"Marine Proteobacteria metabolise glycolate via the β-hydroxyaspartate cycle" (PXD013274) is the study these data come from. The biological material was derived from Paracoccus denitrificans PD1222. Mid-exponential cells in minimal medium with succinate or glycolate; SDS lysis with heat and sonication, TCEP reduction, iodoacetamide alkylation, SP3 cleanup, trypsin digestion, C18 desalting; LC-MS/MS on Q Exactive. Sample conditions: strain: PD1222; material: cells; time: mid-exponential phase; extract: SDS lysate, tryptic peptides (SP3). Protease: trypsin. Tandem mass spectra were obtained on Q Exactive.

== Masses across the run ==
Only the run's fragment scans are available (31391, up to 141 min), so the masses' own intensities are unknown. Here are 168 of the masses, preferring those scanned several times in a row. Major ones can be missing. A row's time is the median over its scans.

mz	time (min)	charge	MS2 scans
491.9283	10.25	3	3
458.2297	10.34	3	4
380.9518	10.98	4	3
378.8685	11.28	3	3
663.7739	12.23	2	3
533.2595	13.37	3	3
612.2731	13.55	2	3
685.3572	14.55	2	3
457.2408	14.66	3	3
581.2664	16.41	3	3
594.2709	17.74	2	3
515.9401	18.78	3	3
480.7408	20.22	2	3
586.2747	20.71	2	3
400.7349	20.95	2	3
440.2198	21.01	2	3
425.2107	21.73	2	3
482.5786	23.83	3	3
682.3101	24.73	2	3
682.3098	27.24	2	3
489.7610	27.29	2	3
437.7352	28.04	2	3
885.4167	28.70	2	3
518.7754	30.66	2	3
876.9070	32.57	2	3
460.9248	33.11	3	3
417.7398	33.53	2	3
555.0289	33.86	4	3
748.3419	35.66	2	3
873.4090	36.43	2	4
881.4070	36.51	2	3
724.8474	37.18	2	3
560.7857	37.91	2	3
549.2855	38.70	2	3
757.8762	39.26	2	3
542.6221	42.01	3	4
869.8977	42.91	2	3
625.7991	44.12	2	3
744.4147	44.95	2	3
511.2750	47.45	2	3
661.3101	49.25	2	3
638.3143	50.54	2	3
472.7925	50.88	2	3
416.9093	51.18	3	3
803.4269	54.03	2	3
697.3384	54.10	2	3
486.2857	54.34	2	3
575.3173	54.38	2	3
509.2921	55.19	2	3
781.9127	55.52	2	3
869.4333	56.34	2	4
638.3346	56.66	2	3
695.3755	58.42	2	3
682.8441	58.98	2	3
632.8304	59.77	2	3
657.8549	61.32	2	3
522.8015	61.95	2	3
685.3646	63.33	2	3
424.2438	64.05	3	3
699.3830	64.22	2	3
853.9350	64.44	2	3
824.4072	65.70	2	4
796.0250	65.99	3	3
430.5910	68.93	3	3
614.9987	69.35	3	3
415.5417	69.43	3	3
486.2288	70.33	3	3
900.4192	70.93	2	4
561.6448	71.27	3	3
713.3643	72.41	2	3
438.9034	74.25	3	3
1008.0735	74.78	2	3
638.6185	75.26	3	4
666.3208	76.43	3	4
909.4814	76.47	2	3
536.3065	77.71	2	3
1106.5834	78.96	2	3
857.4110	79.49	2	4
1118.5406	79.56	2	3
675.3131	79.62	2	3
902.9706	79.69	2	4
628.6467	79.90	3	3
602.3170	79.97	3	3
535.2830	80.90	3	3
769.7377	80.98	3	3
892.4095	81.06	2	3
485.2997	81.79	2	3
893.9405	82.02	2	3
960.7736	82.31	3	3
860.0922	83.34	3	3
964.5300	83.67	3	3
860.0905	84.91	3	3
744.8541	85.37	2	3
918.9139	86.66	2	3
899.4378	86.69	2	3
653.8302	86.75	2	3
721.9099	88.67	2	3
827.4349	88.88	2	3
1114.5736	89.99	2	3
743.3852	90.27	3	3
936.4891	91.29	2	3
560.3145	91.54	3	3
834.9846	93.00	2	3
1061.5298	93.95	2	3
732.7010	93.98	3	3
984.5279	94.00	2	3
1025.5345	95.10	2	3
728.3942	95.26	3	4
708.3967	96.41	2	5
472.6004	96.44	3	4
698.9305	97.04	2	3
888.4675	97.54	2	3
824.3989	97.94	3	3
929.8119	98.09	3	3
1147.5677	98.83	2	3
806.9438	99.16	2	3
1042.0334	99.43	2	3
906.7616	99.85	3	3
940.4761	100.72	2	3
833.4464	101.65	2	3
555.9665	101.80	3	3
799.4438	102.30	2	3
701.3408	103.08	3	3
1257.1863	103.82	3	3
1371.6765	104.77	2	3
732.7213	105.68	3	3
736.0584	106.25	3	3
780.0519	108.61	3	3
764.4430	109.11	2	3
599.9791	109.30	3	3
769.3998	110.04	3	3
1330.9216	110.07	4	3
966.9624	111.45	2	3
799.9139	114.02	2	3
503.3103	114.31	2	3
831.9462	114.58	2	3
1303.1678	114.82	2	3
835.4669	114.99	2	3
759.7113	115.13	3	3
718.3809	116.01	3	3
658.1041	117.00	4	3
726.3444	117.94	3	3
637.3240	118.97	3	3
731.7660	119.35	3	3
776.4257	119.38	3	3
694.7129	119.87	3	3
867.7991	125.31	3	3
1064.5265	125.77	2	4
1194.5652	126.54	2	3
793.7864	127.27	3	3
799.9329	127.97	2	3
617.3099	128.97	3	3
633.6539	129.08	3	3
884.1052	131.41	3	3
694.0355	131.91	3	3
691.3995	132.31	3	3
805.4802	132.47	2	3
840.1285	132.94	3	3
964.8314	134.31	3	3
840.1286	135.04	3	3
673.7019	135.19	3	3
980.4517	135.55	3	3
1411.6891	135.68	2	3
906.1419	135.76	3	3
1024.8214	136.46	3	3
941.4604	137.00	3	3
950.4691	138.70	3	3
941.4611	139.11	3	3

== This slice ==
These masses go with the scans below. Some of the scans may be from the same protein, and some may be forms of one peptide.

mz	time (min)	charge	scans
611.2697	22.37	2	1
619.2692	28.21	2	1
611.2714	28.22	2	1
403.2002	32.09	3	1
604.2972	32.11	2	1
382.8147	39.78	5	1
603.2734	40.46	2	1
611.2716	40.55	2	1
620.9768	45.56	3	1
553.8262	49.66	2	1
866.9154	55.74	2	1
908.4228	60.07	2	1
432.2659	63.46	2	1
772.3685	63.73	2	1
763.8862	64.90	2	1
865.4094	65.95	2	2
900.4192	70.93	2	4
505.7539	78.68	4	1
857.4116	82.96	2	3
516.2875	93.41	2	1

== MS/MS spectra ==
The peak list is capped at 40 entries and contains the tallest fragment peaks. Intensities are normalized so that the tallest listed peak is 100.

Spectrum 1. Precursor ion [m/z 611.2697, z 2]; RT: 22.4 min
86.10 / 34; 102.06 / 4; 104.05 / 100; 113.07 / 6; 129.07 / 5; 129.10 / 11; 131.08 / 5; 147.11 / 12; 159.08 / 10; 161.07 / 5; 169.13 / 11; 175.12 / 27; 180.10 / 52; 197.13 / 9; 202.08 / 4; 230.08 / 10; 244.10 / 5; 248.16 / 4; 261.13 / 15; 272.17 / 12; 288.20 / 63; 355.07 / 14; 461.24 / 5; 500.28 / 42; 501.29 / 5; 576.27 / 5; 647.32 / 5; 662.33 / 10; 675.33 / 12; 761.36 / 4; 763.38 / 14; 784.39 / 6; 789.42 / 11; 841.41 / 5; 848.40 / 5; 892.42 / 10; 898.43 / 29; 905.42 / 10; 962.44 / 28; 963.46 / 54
Proposed peptide: AGMGGSNM(ox)PDLR [0.99]
Peak assignments: 86.10 = imm L/I; 104.05 = imm M; 129.07 = b2; 175.12 = y1; 202.08 = internal-SN; 288.20 = y2; 500.28 = y4; 647.32 = y5; 761.36 = y6; 848.40 = y7; 898.43 = y9-CH4SO; 905.42 = y8; 962.44 = y9

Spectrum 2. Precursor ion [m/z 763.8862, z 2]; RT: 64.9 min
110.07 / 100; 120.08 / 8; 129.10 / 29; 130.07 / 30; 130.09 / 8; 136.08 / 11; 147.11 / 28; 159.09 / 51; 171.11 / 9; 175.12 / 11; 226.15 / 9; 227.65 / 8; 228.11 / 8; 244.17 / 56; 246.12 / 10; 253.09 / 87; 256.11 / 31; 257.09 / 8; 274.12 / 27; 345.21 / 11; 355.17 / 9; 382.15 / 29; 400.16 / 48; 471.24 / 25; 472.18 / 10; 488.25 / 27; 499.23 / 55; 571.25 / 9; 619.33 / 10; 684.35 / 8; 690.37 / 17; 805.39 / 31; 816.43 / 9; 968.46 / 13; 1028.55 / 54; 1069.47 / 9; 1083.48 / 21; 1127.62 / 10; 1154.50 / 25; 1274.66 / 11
Proposed peptide: HDFVPDC(cam)VVLTPK [0.99]
Peak assignments: 110.07 = imm H; 120.08 = imm F; 129.10 = y1-H2O; 130.09 = y1-NH3; 147.11 = y1; 226.15 = y2-H2O; 244.17 = y2; 253.09 = b2; 345.21 = y3; 382.15 = b3-H2O; 400.16 = b3; 471.24 = a4; 472.18 = internal-VPDC(cam); 499.23 = b4; 1028.55 = y9; 1069.47 = b9; 1127.62 = y10
Likely also present: WSVADYDAC(cam)AAGIK (2+), giving 274.12 = b2; 619.33 = y6; 805.39 = y8; 968.46 = y9; 1083.48 = y10

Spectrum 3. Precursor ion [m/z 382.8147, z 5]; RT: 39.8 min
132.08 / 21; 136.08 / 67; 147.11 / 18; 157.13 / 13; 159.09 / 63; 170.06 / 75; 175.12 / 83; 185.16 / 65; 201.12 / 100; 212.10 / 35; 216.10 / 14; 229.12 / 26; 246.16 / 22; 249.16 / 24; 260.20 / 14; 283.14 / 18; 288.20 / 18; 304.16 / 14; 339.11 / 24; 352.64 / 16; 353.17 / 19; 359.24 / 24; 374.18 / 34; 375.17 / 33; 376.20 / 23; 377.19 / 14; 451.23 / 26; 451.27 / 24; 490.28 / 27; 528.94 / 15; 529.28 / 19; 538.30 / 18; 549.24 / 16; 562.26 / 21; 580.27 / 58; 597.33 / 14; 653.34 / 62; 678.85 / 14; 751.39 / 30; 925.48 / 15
Proposed peptide: IVLDLYKDKAPNHVER [0.90]
Peak assignments: 136.08 = imm Y; 175.12 = y1; 185.16 = a2; 283.14 = internal-APN; 304.16 = y2; 376.20 = y6++; 528.94 = y13+++; 529.28 = y13+++ iso1; 597.33 = y10++; 678.85 = y11++; 751.39 = y6

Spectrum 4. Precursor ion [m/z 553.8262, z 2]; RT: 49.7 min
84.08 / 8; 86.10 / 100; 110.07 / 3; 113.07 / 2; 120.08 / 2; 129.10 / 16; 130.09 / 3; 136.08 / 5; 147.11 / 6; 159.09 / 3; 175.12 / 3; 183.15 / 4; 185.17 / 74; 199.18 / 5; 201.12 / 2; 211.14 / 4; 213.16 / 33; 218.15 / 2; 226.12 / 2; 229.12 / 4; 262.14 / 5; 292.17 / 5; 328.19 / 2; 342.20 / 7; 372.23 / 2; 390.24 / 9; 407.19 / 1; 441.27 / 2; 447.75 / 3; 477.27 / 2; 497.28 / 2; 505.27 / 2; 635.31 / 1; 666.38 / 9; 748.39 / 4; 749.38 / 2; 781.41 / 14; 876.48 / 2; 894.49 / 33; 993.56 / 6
Proposed peptide: IVLDLYKDK [0.99]
Peak assignments: 84.08 = imm K-NH3; 86.10 = imm L/I; 129.10 = y1-H2O; 130.09 = y1-NH3; 136.08 = imm Y; 147.11 = y1; 185.17 = a2; 201.12 = internal-LD-CO; 213.16 = b2; 229.12 = internal-LD; 262.14 = y2; 292.17 = internal-YK; 328.19 = internal-VLD; 342.20 = internal-LDL; 372.23 = y3-H2O; 390.24 = y3; 407.19 = internal-YKD; 441.27 = b4; 447.75 = y7++; 497.28 = y8++; 505.27 = internal-LDLY; 666.38 = y5; 781.41 = y6; 876.48 = y7-H2O; 894.49 = y7; 993.56 = y8

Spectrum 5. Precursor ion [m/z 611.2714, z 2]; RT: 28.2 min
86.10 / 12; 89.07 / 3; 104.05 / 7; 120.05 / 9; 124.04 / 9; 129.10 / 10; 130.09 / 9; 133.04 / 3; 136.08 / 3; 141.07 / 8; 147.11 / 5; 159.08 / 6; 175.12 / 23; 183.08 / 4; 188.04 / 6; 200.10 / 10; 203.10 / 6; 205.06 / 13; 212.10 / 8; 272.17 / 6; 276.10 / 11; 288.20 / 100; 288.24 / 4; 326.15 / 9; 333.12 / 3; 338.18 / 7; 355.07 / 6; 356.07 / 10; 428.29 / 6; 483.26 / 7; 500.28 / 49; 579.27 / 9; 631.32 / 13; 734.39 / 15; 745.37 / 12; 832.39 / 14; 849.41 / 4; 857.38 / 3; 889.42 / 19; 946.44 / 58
The same precursor as scan 1, but 6 min later. A modification may sit on another residue here, which would move the fragments between the two sites. The peaks in common include that scan's y1, y2 and y4.
Proposed peptide: AGM(ox)GGSNMPDLR [0.99]
Peak assignments: 86.10 = imm L/I; 104.05 = imm M; 175.12 = y1; 205.06 = internal-GM(ox); 212.10 = b3-CH4SO; 276.10 = b3; 288.20 = y2; 326.15 = b5-CH4SO; 333.12 = b4; 483.26 = y4-NH3; 500.28 = y4; 579.27 = precursor-CH4SO++; 631.32 = y5; 745.37 = y6; 832.39 = y7; 889.42 = y8; 946.44 = y9

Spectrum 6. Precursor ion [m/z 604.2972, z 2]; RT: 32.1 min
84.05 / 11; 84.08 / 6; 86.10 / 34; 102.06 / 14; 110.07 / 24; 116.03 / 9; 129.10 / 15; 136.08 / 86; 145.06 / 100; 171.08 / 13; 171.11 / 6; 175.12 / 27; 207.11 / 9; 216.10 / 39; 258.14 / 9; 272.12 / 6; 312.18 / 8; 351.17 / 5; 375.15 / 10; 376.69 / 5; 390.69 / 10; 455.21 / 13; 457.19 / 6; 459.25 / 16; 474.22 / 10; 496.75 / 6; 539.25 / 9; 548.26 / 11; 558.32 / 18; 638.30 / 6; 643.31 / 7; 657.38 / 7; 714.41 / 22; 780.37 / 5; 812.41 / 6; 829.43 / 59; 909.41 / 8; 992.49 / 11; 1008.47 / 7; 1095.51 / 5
Proposed peptide: SGAYDGVVFHR [0.99]
Peak assignments: 110.07 = imm H; 136.08 = imm Y; 145.06 = b2; 175.12 = y1; 216.10 = b3; 272.12 = internal-DGV; 312.18 = y2; 459.25 = y3; 496.75 = y8++; 558.32 = y4; 657.38 = y5; 714.41 = y6; 812.41 = y7-NH3; 829.43 = y7; 992.49 = y8

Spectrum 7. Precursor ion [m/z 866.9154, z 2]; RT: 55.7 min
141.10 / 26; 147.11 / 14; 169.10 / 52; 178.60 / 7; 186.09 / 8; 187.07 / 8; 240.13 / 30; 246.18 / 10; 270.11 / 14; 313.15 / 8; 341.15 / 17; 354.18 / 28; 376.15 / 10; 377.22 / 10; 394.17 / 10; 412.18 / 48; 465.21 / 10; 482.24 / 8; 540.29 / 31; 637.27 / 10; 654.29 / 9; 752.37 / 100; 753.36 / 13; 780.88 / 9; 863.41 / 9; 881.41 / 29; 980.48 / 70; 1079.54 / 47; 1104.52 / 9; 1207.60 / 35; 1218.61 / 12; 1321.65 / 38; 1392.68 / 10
Proposed peptide: GDPAANGAVVEPDYMVK [0.99]
Peak assignments: 141.10 = internal-PA-CO; 147.11 = y1; 169.10 = internal-PA; 186.09 = internal-AN; 240.13 = internal-PAA; 246.18 = y2; 270.11 = b3; 313.15 = a4; 341.15 = b4; 354.18 = internal-PAAN; 376.15 = internal-PDY; 377.22 = y3; 394.17 = b5-H2O; 412.18 = b5; 482.24 = internal-PAANGA; 540.29 = y4; 637.27 = b8-NH3; 654.29 = b8; 752.37 = y6; 753.36 = b9; 780.88 = y15++; 863.41 = y7-H2O; 881.41 = y7; 980.48 = y8; 1079.54 = y9; 1207.60 = y11; 1321.65 = y12; 1392.68 = y13

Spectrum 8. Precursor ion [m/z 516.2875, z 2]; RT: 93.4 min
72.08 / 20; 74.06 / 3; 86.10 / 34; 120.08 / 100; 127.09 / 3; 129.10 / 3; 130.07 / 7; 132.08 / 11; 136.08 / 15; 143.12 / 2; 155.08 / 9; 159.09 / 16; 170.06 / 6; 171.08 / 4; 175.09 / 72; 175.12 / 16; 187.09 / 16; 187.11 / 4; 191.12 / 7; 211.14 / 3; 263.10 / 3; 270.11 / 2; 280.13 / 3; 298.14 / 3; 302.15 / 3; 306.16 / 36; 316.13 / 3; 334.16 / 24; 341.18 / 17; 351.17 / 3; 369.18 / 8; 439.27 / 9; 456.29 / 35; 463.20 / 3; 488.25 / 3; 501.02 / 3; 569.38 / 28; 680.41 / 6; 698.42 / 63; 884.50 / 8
Proposed peptide: FWELPLAR [0.99]
Peak assignments: 86.10 = imm L/I; 120.08 = imm F; 159.09 = imm W; 175.12 = y1; 211.14 = internal-LP; 306.16 = a2; 316.13 = internal-WE; 334.16 = b2; 439.27 = y4-NH3; 456.29 = y4; 463.20 = b3; 569.38 = y5; 680.41 = y6-H2O; 698.42 = y6; 884.50 = y7

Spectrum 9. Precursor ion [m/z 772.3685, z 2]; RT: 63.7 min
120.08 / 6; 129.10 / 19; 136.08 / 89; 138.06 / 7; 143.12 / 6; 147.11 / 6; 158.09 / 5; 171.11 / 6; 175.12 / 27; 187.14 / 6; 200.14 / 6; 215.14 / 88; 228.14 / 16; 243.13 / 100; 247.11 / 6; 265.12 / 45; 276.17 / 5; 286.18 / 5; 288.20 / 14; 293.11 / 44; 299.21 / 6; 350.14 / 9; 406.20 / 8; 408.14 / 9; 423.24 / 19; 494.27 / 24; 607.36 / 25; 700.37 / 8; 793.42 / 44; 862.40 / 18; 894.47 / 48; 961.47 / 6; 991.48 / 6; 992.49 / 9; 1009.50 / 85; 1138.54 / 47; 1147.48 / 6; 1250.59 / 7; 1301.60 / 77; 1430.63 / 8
Proposed peptide: IEYEDTGELAFTR [0.99]
Peak assignments: 120.08 = imm F; 136.08 = imm Y; 158.09 = y1-NH3; 175.12 = y1; 215.14 = a2; 243.13 = b2; 265.12 = internal-EY-CO; 276.17 = y2; 293.11 = internal-EY; 406.20 = b3; 408.14 = internal-YED; 423.24 = y3; 494.27 = y4; 607.36 = y5; 793.42 = y7; 894.47 = y8; 991.48 = y9-H2O; 1009.50 = y9; 1138.54 = y10; 1301.60 = y11

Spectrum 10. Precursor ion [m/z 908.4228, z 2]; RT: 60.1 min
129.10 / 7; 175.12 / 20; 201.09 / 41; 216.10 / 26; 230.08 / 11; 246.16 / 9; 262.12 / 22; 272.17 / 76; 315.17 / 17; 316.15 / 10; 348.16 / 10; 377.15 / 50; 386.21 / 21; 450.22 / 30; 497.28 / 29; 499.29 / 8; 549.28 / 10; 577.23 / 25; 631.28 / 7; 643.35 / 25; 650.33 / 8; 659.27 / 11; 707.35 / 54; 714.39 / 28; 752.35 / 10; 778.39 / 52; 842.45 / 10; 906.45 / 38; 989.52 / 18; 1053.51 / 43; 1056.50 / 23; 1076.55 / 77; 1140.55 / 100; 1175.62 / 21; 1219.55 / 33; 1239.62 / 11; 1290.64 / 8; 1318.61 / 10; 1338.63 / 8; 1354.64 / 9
Proposed peptide: AEFNDVSFQAGTVGM(ox)AR [0.99]
Peak assignments: 175.12 = y1; 201.09 = b2; 230.08 = internal-ND; 246.16 = y2; 262.12 = internal-FN; 348.16 = b3; 377.15 = internal-FND; 450.22 = y4; 549.28 = y5; 577.23 = b5; 643.35 = y7-CH4SO; 650.33 = y6; 659.27 = b6-NH3; 707.35 = y7; 714.39 = y8-CH4SO; 778.39 = y8; 842.45 = y9-CH4SO; 906.45 = y9; 989.52 = y10-CH4SO; 1053.51 = y10; 1076.55 = y11-CH4SO; 1140.55 = y11; 1175.62 = y12-CH4SO; 1239.62 = y12; 1354.64 = y13
Likely also present: SQVALVYGQMNEPPGAR (2+), giving 216.10 = b2; 315.17 = b3; 497.28 = y5; 499.29 = b5; 1056.50 = y10; 1219.55 = y11

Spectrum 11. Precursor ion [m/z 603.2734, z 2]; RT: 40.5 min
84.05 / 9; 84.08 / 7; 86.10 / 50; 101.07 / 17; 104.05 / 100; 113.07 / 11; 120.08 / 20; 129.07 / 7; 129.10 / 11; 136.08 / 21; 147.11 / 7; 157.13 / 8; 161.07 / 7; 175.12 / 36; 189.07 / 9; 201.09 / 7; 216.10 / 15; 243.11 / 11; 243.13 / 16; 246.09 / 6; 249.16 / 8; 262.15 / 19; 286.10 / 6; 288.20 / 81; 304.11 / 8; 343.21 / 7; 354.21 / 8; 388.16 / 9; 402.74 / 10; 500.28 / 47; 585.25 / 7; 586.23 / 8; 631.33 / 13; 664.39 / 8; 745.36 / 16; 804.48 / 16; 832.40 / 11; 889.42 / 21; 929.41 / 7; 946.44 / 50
Against scan 1, the neutral mass is about 15.99 Da lighter. The peaks in common include scan 1's b2, y1, y2 and y4. Moved by the same mass: that scan's y5 to 631.33, y6 to 745.36, y7 to 832.40, y8 to 889.42, y9 to 946.44.
Proposed peptide: AGMGGSNMPDLR [0.99]
Peak assignments: 86.10 = imm L/I; 101.07 = a2; 104.05 = imm M; 129.07 = b2; 161.07 = internal-GM-CO; 175.12 = y1; 189.07 = internal-GM; 246.09 = internal-NM; 288.20 = y2; 500.28 = y4; 631.33 = y5; 745.36 = y6; 832.40 = y7; 889.42 = y8; 929.41 = y9-NH3; 946.44 = y9

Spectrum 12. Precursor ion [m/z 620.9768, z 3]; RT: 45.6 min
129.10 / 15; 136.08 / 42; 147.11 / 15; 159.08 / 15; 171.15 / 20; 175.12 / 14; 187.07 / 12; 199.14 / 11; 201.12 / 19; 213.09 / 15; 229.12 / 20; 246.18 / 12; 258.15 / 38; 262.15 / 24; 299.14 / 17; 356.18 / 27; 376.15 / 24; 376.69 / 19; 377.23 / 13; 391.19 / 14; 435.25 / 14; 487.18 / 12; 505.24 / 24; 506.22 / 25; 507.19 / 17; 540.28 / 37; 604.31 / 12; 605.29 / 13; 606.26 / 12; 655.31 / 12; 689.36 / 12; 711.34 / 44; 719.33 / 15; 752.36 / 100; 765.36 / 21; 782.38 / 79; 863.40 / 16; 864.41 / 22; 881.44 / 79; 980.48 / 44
Compared with scan 7, the neutral mass is about 128.09 Da heavier. Recurring here: that scan's y1, y2, y6 and y8. Shifted by that mass: scan 7's b5 to 540.28 (b6 here), b8 to 782.38 (b9 here), b9 to 881.44 (b10 here).
Proposed peptide: KGDPAANGAVVEPDYMVK [0.99]
Peak assignments: 129.10 = y1-H2O; 136.08 = imm Y; 147.11 = y1; 171.15 = internal-VV-CO; 199.14 = internal-VV; 201.12 = internal-VE-CO; 213.09 = internal-DP; 229.12 = internal-VE; 246.18 = y2; 356.18 = b8++; 376.15 = internal-PDY; 376.69 = y6++; 540.28 = b6; 604.31 = y11++; 606.26 = internal-PDYMV; 655.31 = y5; 711.34 = b8; 752.36 = y6; 765.36 = b9-NH3; 782.38 = b9; 863.40 = y7-H2O; 864.41 = b10-NH3; 881.44 = b10; 980.48 = y8

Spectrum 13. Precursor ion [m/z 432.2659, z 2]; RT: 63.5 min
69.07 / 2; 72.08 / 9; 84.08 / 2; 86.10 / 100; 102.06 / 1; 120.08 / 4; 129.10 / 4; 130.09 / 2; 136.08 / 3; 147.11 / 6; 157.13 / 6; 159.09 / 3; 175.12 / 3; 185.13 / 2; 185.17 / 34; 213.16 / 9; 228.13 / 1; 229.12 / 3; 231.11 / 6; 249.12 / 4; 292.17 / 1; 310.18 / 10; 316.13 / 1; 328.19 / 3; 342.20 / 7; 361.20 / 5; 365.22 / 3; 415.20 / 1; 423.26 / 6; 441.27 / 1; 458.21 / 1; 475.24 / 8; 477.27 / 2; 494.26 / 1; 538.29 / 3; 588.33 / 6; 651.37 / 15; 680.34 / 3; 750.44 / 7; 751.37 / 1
Compared with scan 4, this peptide measures about 243.12 Da lighter. Shared peaks include scan 4's b2, b4 and y1. Moved by the same mass: that scan's y5 to 423.26 (y3 here), y6 to 538.29 (y4 here), y7 to 651.37 (y5 here), y8 to 750.44 (y6 here).
Proposed peptide: IVLDLYK [0.99]
Peak assignments: 72.08 = imm V; 84.08 = imm K-NH3; 86.10 = imm L/I; 129.10 = y1-H2O; 130.09 = y1-NH3; 136.08 = imm Y; 147.11 = y1; 185.17 = a2; 213.16 = b2; 229.12 = internal-LD; 292.17 = y2-H2O; 310.18 = y2; 328.19 = internal-VLD; 342.20 = internal-LDL; 423.26 = y3; 441.27 = b4; 538.29 = y4; 651.37 = y5; 750.44 = y6
Likely also present: LAWEFAK (2+), giving 185.13 = b2; 365.22 = y3; 494.26 = y4; 680.34 = y5; 751.37 = y6

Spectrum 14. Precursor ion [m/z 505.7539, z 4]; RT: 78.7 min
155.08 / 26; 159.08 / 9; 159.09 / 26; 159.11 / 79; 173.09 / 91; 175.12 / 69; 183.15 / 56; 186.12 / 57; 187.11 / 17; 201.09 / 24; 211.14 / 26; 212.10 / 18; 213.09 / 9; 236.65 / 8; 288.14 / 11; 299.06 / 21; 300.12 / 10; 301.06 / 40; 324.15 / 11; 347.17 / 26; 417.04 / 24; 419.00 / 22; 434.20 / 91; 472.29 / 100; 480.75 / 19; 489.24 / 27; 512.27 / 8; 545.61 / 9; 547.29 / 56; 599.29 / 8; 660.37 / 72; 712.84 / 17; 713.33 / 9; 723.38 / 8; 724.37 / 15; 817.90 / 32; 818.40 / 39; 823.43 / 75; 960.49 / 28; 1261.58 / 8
Proposed peptide: AEGKPLYDWHYLISGDR [0.99]
Peak assignments: 159.09 = imm W; 173.09 = a2; 175.12 = y1; 183.15 = internal-PL-CO; 186.12 = internal-GK; 201.09 = b2; 211.14 = internal-PL; 324.15 = internal-WH; 347.17 = y3; 434.20 = y4; 480.75 = y8++; 489.24 = internal-PLYD; 545.61 = y13+++; 547.29 = y5; 599.29 = b10++; 660.37 = y6; 712.84 = y11++; 817.90 = y13++; 818.40 = y13++ iso1; 823.43 = y7; 960.49 = y8; 1261.58 = y10

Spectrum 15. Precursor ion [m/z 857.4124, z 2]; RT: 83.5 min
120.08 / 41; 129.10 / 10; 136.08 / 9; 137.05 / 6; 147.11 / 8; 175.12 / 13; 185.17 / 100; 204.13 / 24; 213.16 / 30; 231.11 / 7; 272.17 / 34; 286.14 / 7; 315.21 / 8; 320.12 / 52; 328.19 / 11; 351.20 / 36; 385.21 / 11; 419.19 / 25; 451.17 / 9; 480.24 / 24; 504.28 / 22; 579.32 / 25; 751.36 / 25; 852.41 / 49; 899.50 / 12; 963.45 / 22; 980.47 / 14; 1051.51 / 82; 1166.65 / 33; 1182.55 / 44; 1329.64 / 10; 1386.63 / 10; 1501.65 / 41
Proposed peptide: VIDGFMAQTGDVEFGK [0.99]
Peak assignments: 120.08 = imm F; 129.10 = y1-H2O; 147.11 = y1; 185.17 = a2; 204.13 = y2; 213.16 = b2; 286.14 = internal-IDG; 320.12 = internal-DGF; 328.19 = b3; 351.20 = y3; 385.21 = b4; 451.17 = internal-DGFM; 480.24 = y4; 579.32 = y5; 751.36 = y7; 852.41 = y8; 980.47 = y9; 1051.51 = y10; 1182.55 = y11; 1386.63 = y13; 1501.65 = y14

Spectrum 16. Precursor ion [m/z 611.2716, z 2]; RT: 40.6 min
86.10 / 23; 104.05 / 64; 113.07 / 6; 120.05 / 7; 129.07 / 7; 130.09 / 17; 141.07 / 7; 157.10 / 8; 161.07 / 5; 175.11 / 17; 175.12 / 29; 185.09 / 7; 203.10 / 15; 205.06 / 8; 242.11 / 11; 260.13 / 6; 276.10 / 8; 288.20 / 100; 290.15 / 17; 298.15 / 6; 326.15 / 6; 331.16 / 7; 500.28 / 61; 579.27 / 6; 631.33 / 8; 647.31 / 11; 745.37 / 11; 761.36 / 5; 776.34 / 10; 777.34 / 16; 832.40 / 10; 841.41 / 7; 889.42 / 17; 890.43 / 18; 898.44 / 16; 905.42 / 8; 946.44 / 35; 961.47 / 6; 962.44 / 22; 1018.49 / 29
Same precursor as scan 5, but 12 min later. Shared peaks include scan 5's y1, y2, y4, y5, y6, y7, y8 and y9.
Proposed peptide: AGM(ox)GGSNMPDLR [0.99]
Peak assignments: 86.10 = imm L/I; 104.05 = imm M; 129.07 = b2; 175.12 = y1; 205.06 = internal-GM(ox); 276.10 = b3; 288.20 = y2; 326.15 = b5-CH4SO; 500.28 = y4; 579.27 = precursor-CH4SO++; 631.33 = y5; 745.37 = y6; 832.40 = y7; 889.42 = y8; 890.43 = y8 iso1; 946.44 = y9

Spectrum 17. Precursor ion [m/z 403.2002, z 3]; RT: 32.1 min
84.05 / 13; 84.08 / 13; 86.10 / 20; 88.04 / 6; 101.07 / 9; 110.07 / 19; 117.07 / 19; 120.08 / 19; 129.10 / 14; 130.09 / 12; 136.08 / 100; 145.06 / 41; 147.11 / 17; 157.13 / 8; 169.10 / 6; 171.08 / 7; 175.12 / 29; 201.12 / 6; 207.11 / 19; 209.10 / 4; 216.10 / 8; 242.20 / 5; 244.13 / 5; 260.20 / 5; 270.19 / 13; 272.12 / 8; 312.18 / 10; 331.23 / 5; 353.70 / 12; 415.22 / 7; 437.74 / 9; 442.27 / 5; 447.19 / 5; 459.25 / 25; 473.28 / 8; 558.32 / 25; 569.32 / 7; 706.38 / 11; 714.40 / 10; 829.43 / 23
Same neutral mass as scan 6, at another charge and at about the same time. Shared peaks include that scan's b2, b3, y1, y2, y3, y4, y6 and y7.
Proposed peptide: SGAYDGVVFHR [0.99]
Peak assignments: 88.04 = imm D; 110.07 = imm H; 117.07 = a2; 120.08 = imm F; 136.08 = imm Y; 145.06 = b2; 175.12 = y1; 216.10 = b3; 272.12 = internal-DGV; 312.18 = y2; 415.22 = y7++; 459.25 = y3; 558.32 = y4; 714.40 = y6; 829.43 = y7

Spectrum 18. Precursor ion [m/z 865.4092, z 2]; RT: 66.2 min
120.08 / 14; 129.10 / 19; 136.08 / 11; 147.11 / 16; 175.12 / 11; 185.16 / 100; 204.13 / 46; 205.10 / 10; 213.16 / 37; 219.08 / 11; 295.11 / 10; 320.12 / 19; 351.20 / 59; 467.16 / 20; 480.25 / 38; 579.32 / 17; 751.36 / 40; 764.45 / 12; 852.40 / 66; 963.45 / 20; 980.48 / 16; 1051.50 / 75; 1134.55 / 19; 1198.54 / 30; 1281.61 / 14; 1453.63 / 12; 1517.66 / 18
Against scan 15, the neutral mass is about 15.99 Da heavier. Shared peaks include that scan's y1, y2, y3, y4, y5, y7, y8 and y10. Shifted by that mass: that scan's y11 to 1198.54, y14 to 1517.66.
Proposed peptide: VIDGFM(ox)AQTGDVEFGK [0.99]
Peak assignments: 120.08 = imm F; 129.10 = y1-H2O; 147.11 = y1; 185.16 = a2; 204.13 = y2; 205.10 = internal-GF; 213.16 = b2; 219.08 = internal-M(ox)A; 295.11 = internal-FM(ox); 320.12 = internal-DGF; 351.20 = y3; 467.16 = internal-DGFM(ox); 480.25 = y4; 579.32 = y5; 751.36 = y7; 852.40 = y8; 963.45 = y9-NH3; 1051.50 = y10; 1134.55 = y11-CH4SO; 1198.54 = y11; 1281.61 = y12-CH4SO; 1517.66 = y14

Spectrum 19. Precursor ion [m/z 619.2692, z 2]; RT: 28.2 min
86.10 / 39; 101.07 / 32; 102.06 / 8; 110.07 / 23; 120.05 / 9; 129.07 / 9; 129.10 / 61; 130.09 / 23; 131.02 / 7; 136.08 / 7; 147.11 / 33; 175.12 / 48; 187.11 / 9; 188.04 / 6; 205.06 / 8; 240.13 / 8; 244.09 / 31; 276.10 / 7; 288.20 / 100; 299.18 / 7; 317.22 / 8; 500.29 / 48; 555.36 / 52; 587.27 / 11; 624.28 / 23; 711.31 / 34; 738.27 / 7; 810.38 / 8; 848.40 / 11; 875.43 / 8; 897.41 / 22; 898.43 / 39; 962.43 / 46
Compared with scan 16, the neutral mass is about 16.00 Da heavier. Recurring here: scan 16's b2, b3, y1, y2 and y4. Shifted by that mass: that scan's y7 to 848.40, y9 to 962.43.
Proposed peptide: AGM(ox)GGSNM(ox)PDLR [0.99]
Peak assignments: 86.10 = imm L/I; 101.07 = a2; 129.07 = b2; 175.12 = y1; 205.06 = internal-GM(ox); 276.10 = b3; 288.20 = y2; 500.29 = y4; 587.27 = precursor-CH4SO++; 848.40 = y7; 962.43 = y9

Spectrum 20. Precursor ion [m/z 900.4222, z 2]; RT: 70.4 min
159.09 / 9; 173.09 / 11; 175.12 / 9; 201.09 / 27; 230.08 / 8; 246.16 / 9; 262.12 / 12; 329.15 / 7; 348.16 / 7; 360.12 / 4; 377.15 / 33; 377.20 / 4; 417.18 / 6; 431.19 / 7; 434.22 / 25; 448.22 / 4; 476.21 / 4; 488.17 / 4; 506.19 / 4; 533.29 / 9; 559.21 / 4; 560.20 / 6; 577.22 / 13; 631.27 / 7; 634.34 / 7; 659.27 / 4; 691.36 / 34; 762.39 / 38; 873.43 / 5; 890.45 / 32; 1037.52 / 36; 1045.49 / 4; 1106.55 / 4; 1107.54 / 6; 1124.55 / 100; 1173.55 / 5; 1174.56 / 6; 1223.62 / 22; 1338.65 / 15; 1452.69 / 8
Against scan 10, the neutral mass is about 16.00 Da lighter. The peaks in common include that scan's b2, b3, b5, y1 and y2. Moved by the same mass: scan 10's y4 to 434.22, y5 to 533.29, y6 to 634.34, y7 to 691.36, y8 to 762.39.
Proposed peptide: AEFNDVSFQAGTVGMAR [0.99]
Peak assignments: 173.09 = a2; 175.12 = y1; 201.09 = b2; 230.08 = internal-ND; 246.16 = y2; 262.12 = internal-FN; 329.15 = internal-NDV; 348.16 = b3; 377.15 = internal-FND; 377.20 = y3; 434.22 = y4; 476.21 = internal-FNDV; 506.19 = internal-EFND; 533.29 = y5; 559.21 = b5-H2O; 560.20 = b5-NH3; 577.22 = b5; 634.34 = y6; 659.27 = b6-NH3; 691.36 = y7; 762.39 = y8; 873.43 = y9-NH3; 890.45 = y9; 1037.52 = y10; 1106.55 = y11-H2O; 1124.55 = y11; 1223.62 = y12; 1338.65 = y13; 1452.69 = y14

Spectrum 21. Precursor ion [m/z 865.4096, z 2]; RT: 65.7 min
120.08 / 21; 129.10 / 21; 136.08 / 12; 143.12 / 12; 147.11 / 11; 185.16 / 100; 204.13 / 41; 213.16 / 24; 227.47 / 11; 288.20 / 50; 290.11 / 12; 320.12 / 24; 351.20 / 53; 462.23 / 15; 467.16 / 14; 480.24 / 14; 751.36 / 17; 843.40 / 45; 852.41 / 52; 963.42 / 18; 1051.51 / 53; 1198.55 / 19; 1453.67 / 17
Same precursor as scan 18. The peaks in common include scan 18's y1, y2, y3, y4, y7, y8, y10 and y11.
Proposed peptide: VIDGFM(ox)AQTGDVEFGK [0.99]
Peak assignments: 120.08 = imm F; 129.10 = y1-H2O; 147.11 = y1; 185.16 = a2; 204.13 = y2; 213.16 = b2; 320.12 = internal-DGF; 351.20 = y3; 462.23 = y4-H2O; 467.16 = internal-DGFM(ox); 480.24 = y4; 751.36 = y7; 852.41 = y8; 1051.51 = y10; 1198.55 = y11; 1453.67 = y14-CH4SO

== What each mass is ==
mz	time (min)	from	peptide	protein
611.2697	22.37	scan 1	AGMGGSNM(ox)PDLR	Peptidyl-prolyl cis-trans isomerase (A1B3B6)
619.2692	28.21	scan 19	AGM(ox)GGSNM(ox)PDLR	Peptidyl-prolyl cis-trans isomerase (A1B3B6)
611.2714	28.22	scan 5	AGM(ox)GGSNMPDLR	Peptidyl-prolyl cis-trans isomerase (A1B3B6)
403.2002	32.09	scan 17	SGAYDGVVFHR	Peptidyl-prolyl cis-trans isomerase (A1B3B6)
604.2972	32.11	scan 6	SGAYDGVVFHR	Peptidyl-prolyl cis-trans isomerase (A1B3B6)
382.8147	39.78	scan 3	IVLDLYKDKAPNHVER	Peptidyl-prolyl cis-trans isomerase (A1B3B6)
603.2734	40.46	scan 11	AGMGGSNMPDLR	Peptidyl-prolyl cis-trans isomerase (A1B3B6)
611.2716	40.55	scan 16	AGM(ox)GGSNMPDLR	Peptidyl-prolyl cis-trans isomerase (A1B3B6)
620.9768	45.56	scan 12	KGDPAANGAVVEPDYMVK	Peptidyl-prolyl cis-trans isomerase (A1B3B6)
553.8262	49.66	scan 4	IVLDLYKDK	Peptidyl-prolyl cis-trans isomerase (A1B3B6)
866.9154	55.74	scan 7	GDPAANGAVVEPDYMVK	Peptidyl-prolyl cis-trans isomerase (A1B3B6)
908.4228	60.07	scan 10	AEFNDVSFQAGTVGM(ox)AR	Peptidyl-prolyl cis-trans isomerase (A1B3B6)
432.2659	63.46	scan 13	IVLDLYK	Peptidyl-prolyl cis-trans isomerase (A1B3B6)
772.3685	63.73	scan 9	IEYEDTGELAFTR	UPF0260 protein Pden_3663 (A1B886)
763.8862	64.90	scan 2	HDFVPDC(cam)VVLTPK	UPF0260 protein Pden_3663 (A1B886)
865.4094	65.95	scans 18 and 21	VIDGFM(ox)AQTGDVEFGK	Peptidyl-prolyl cis-trans isomerase (A1B3B6)
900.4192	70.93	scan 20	AEFNDVSFQAGTVGMAR	Peptidyl-prolyl cis-trans isomerase (A1B3B6)
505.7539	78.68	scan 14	AEGKPLYDWHYLISGDR	UPF0260 protein Pden_3663 (A1B886)
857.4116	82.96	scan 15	VIDGFMAQTGDVEFGK	Peptidyl-prolyl cis-trans isomerase (A1B3B6)
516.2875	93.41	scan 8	FWELPLAR	UPF0260 protein Pden_3663 (A1B886)

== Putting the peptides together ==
- Scans 1, 3, 4, 5, 6, 7, 10, 11, 12, 13, 15, 16, 17, 18, 19, 20 and 21: 9 peptides of Peptidyl-prolyl cis-trans isomerase (Pden_1916, A1B3B6). These scans cover residues 48-63, 70-96, 104-132 and 175-192 of its 197 residues.
- Scans 2, 8, 9 and 14: 4 peptides of UPF0260 protein Pden_3663 (Pden_3663, A1B886). These scans cover residues 5-12, 33-45, 65-77 and 96-112 of its 146 residues.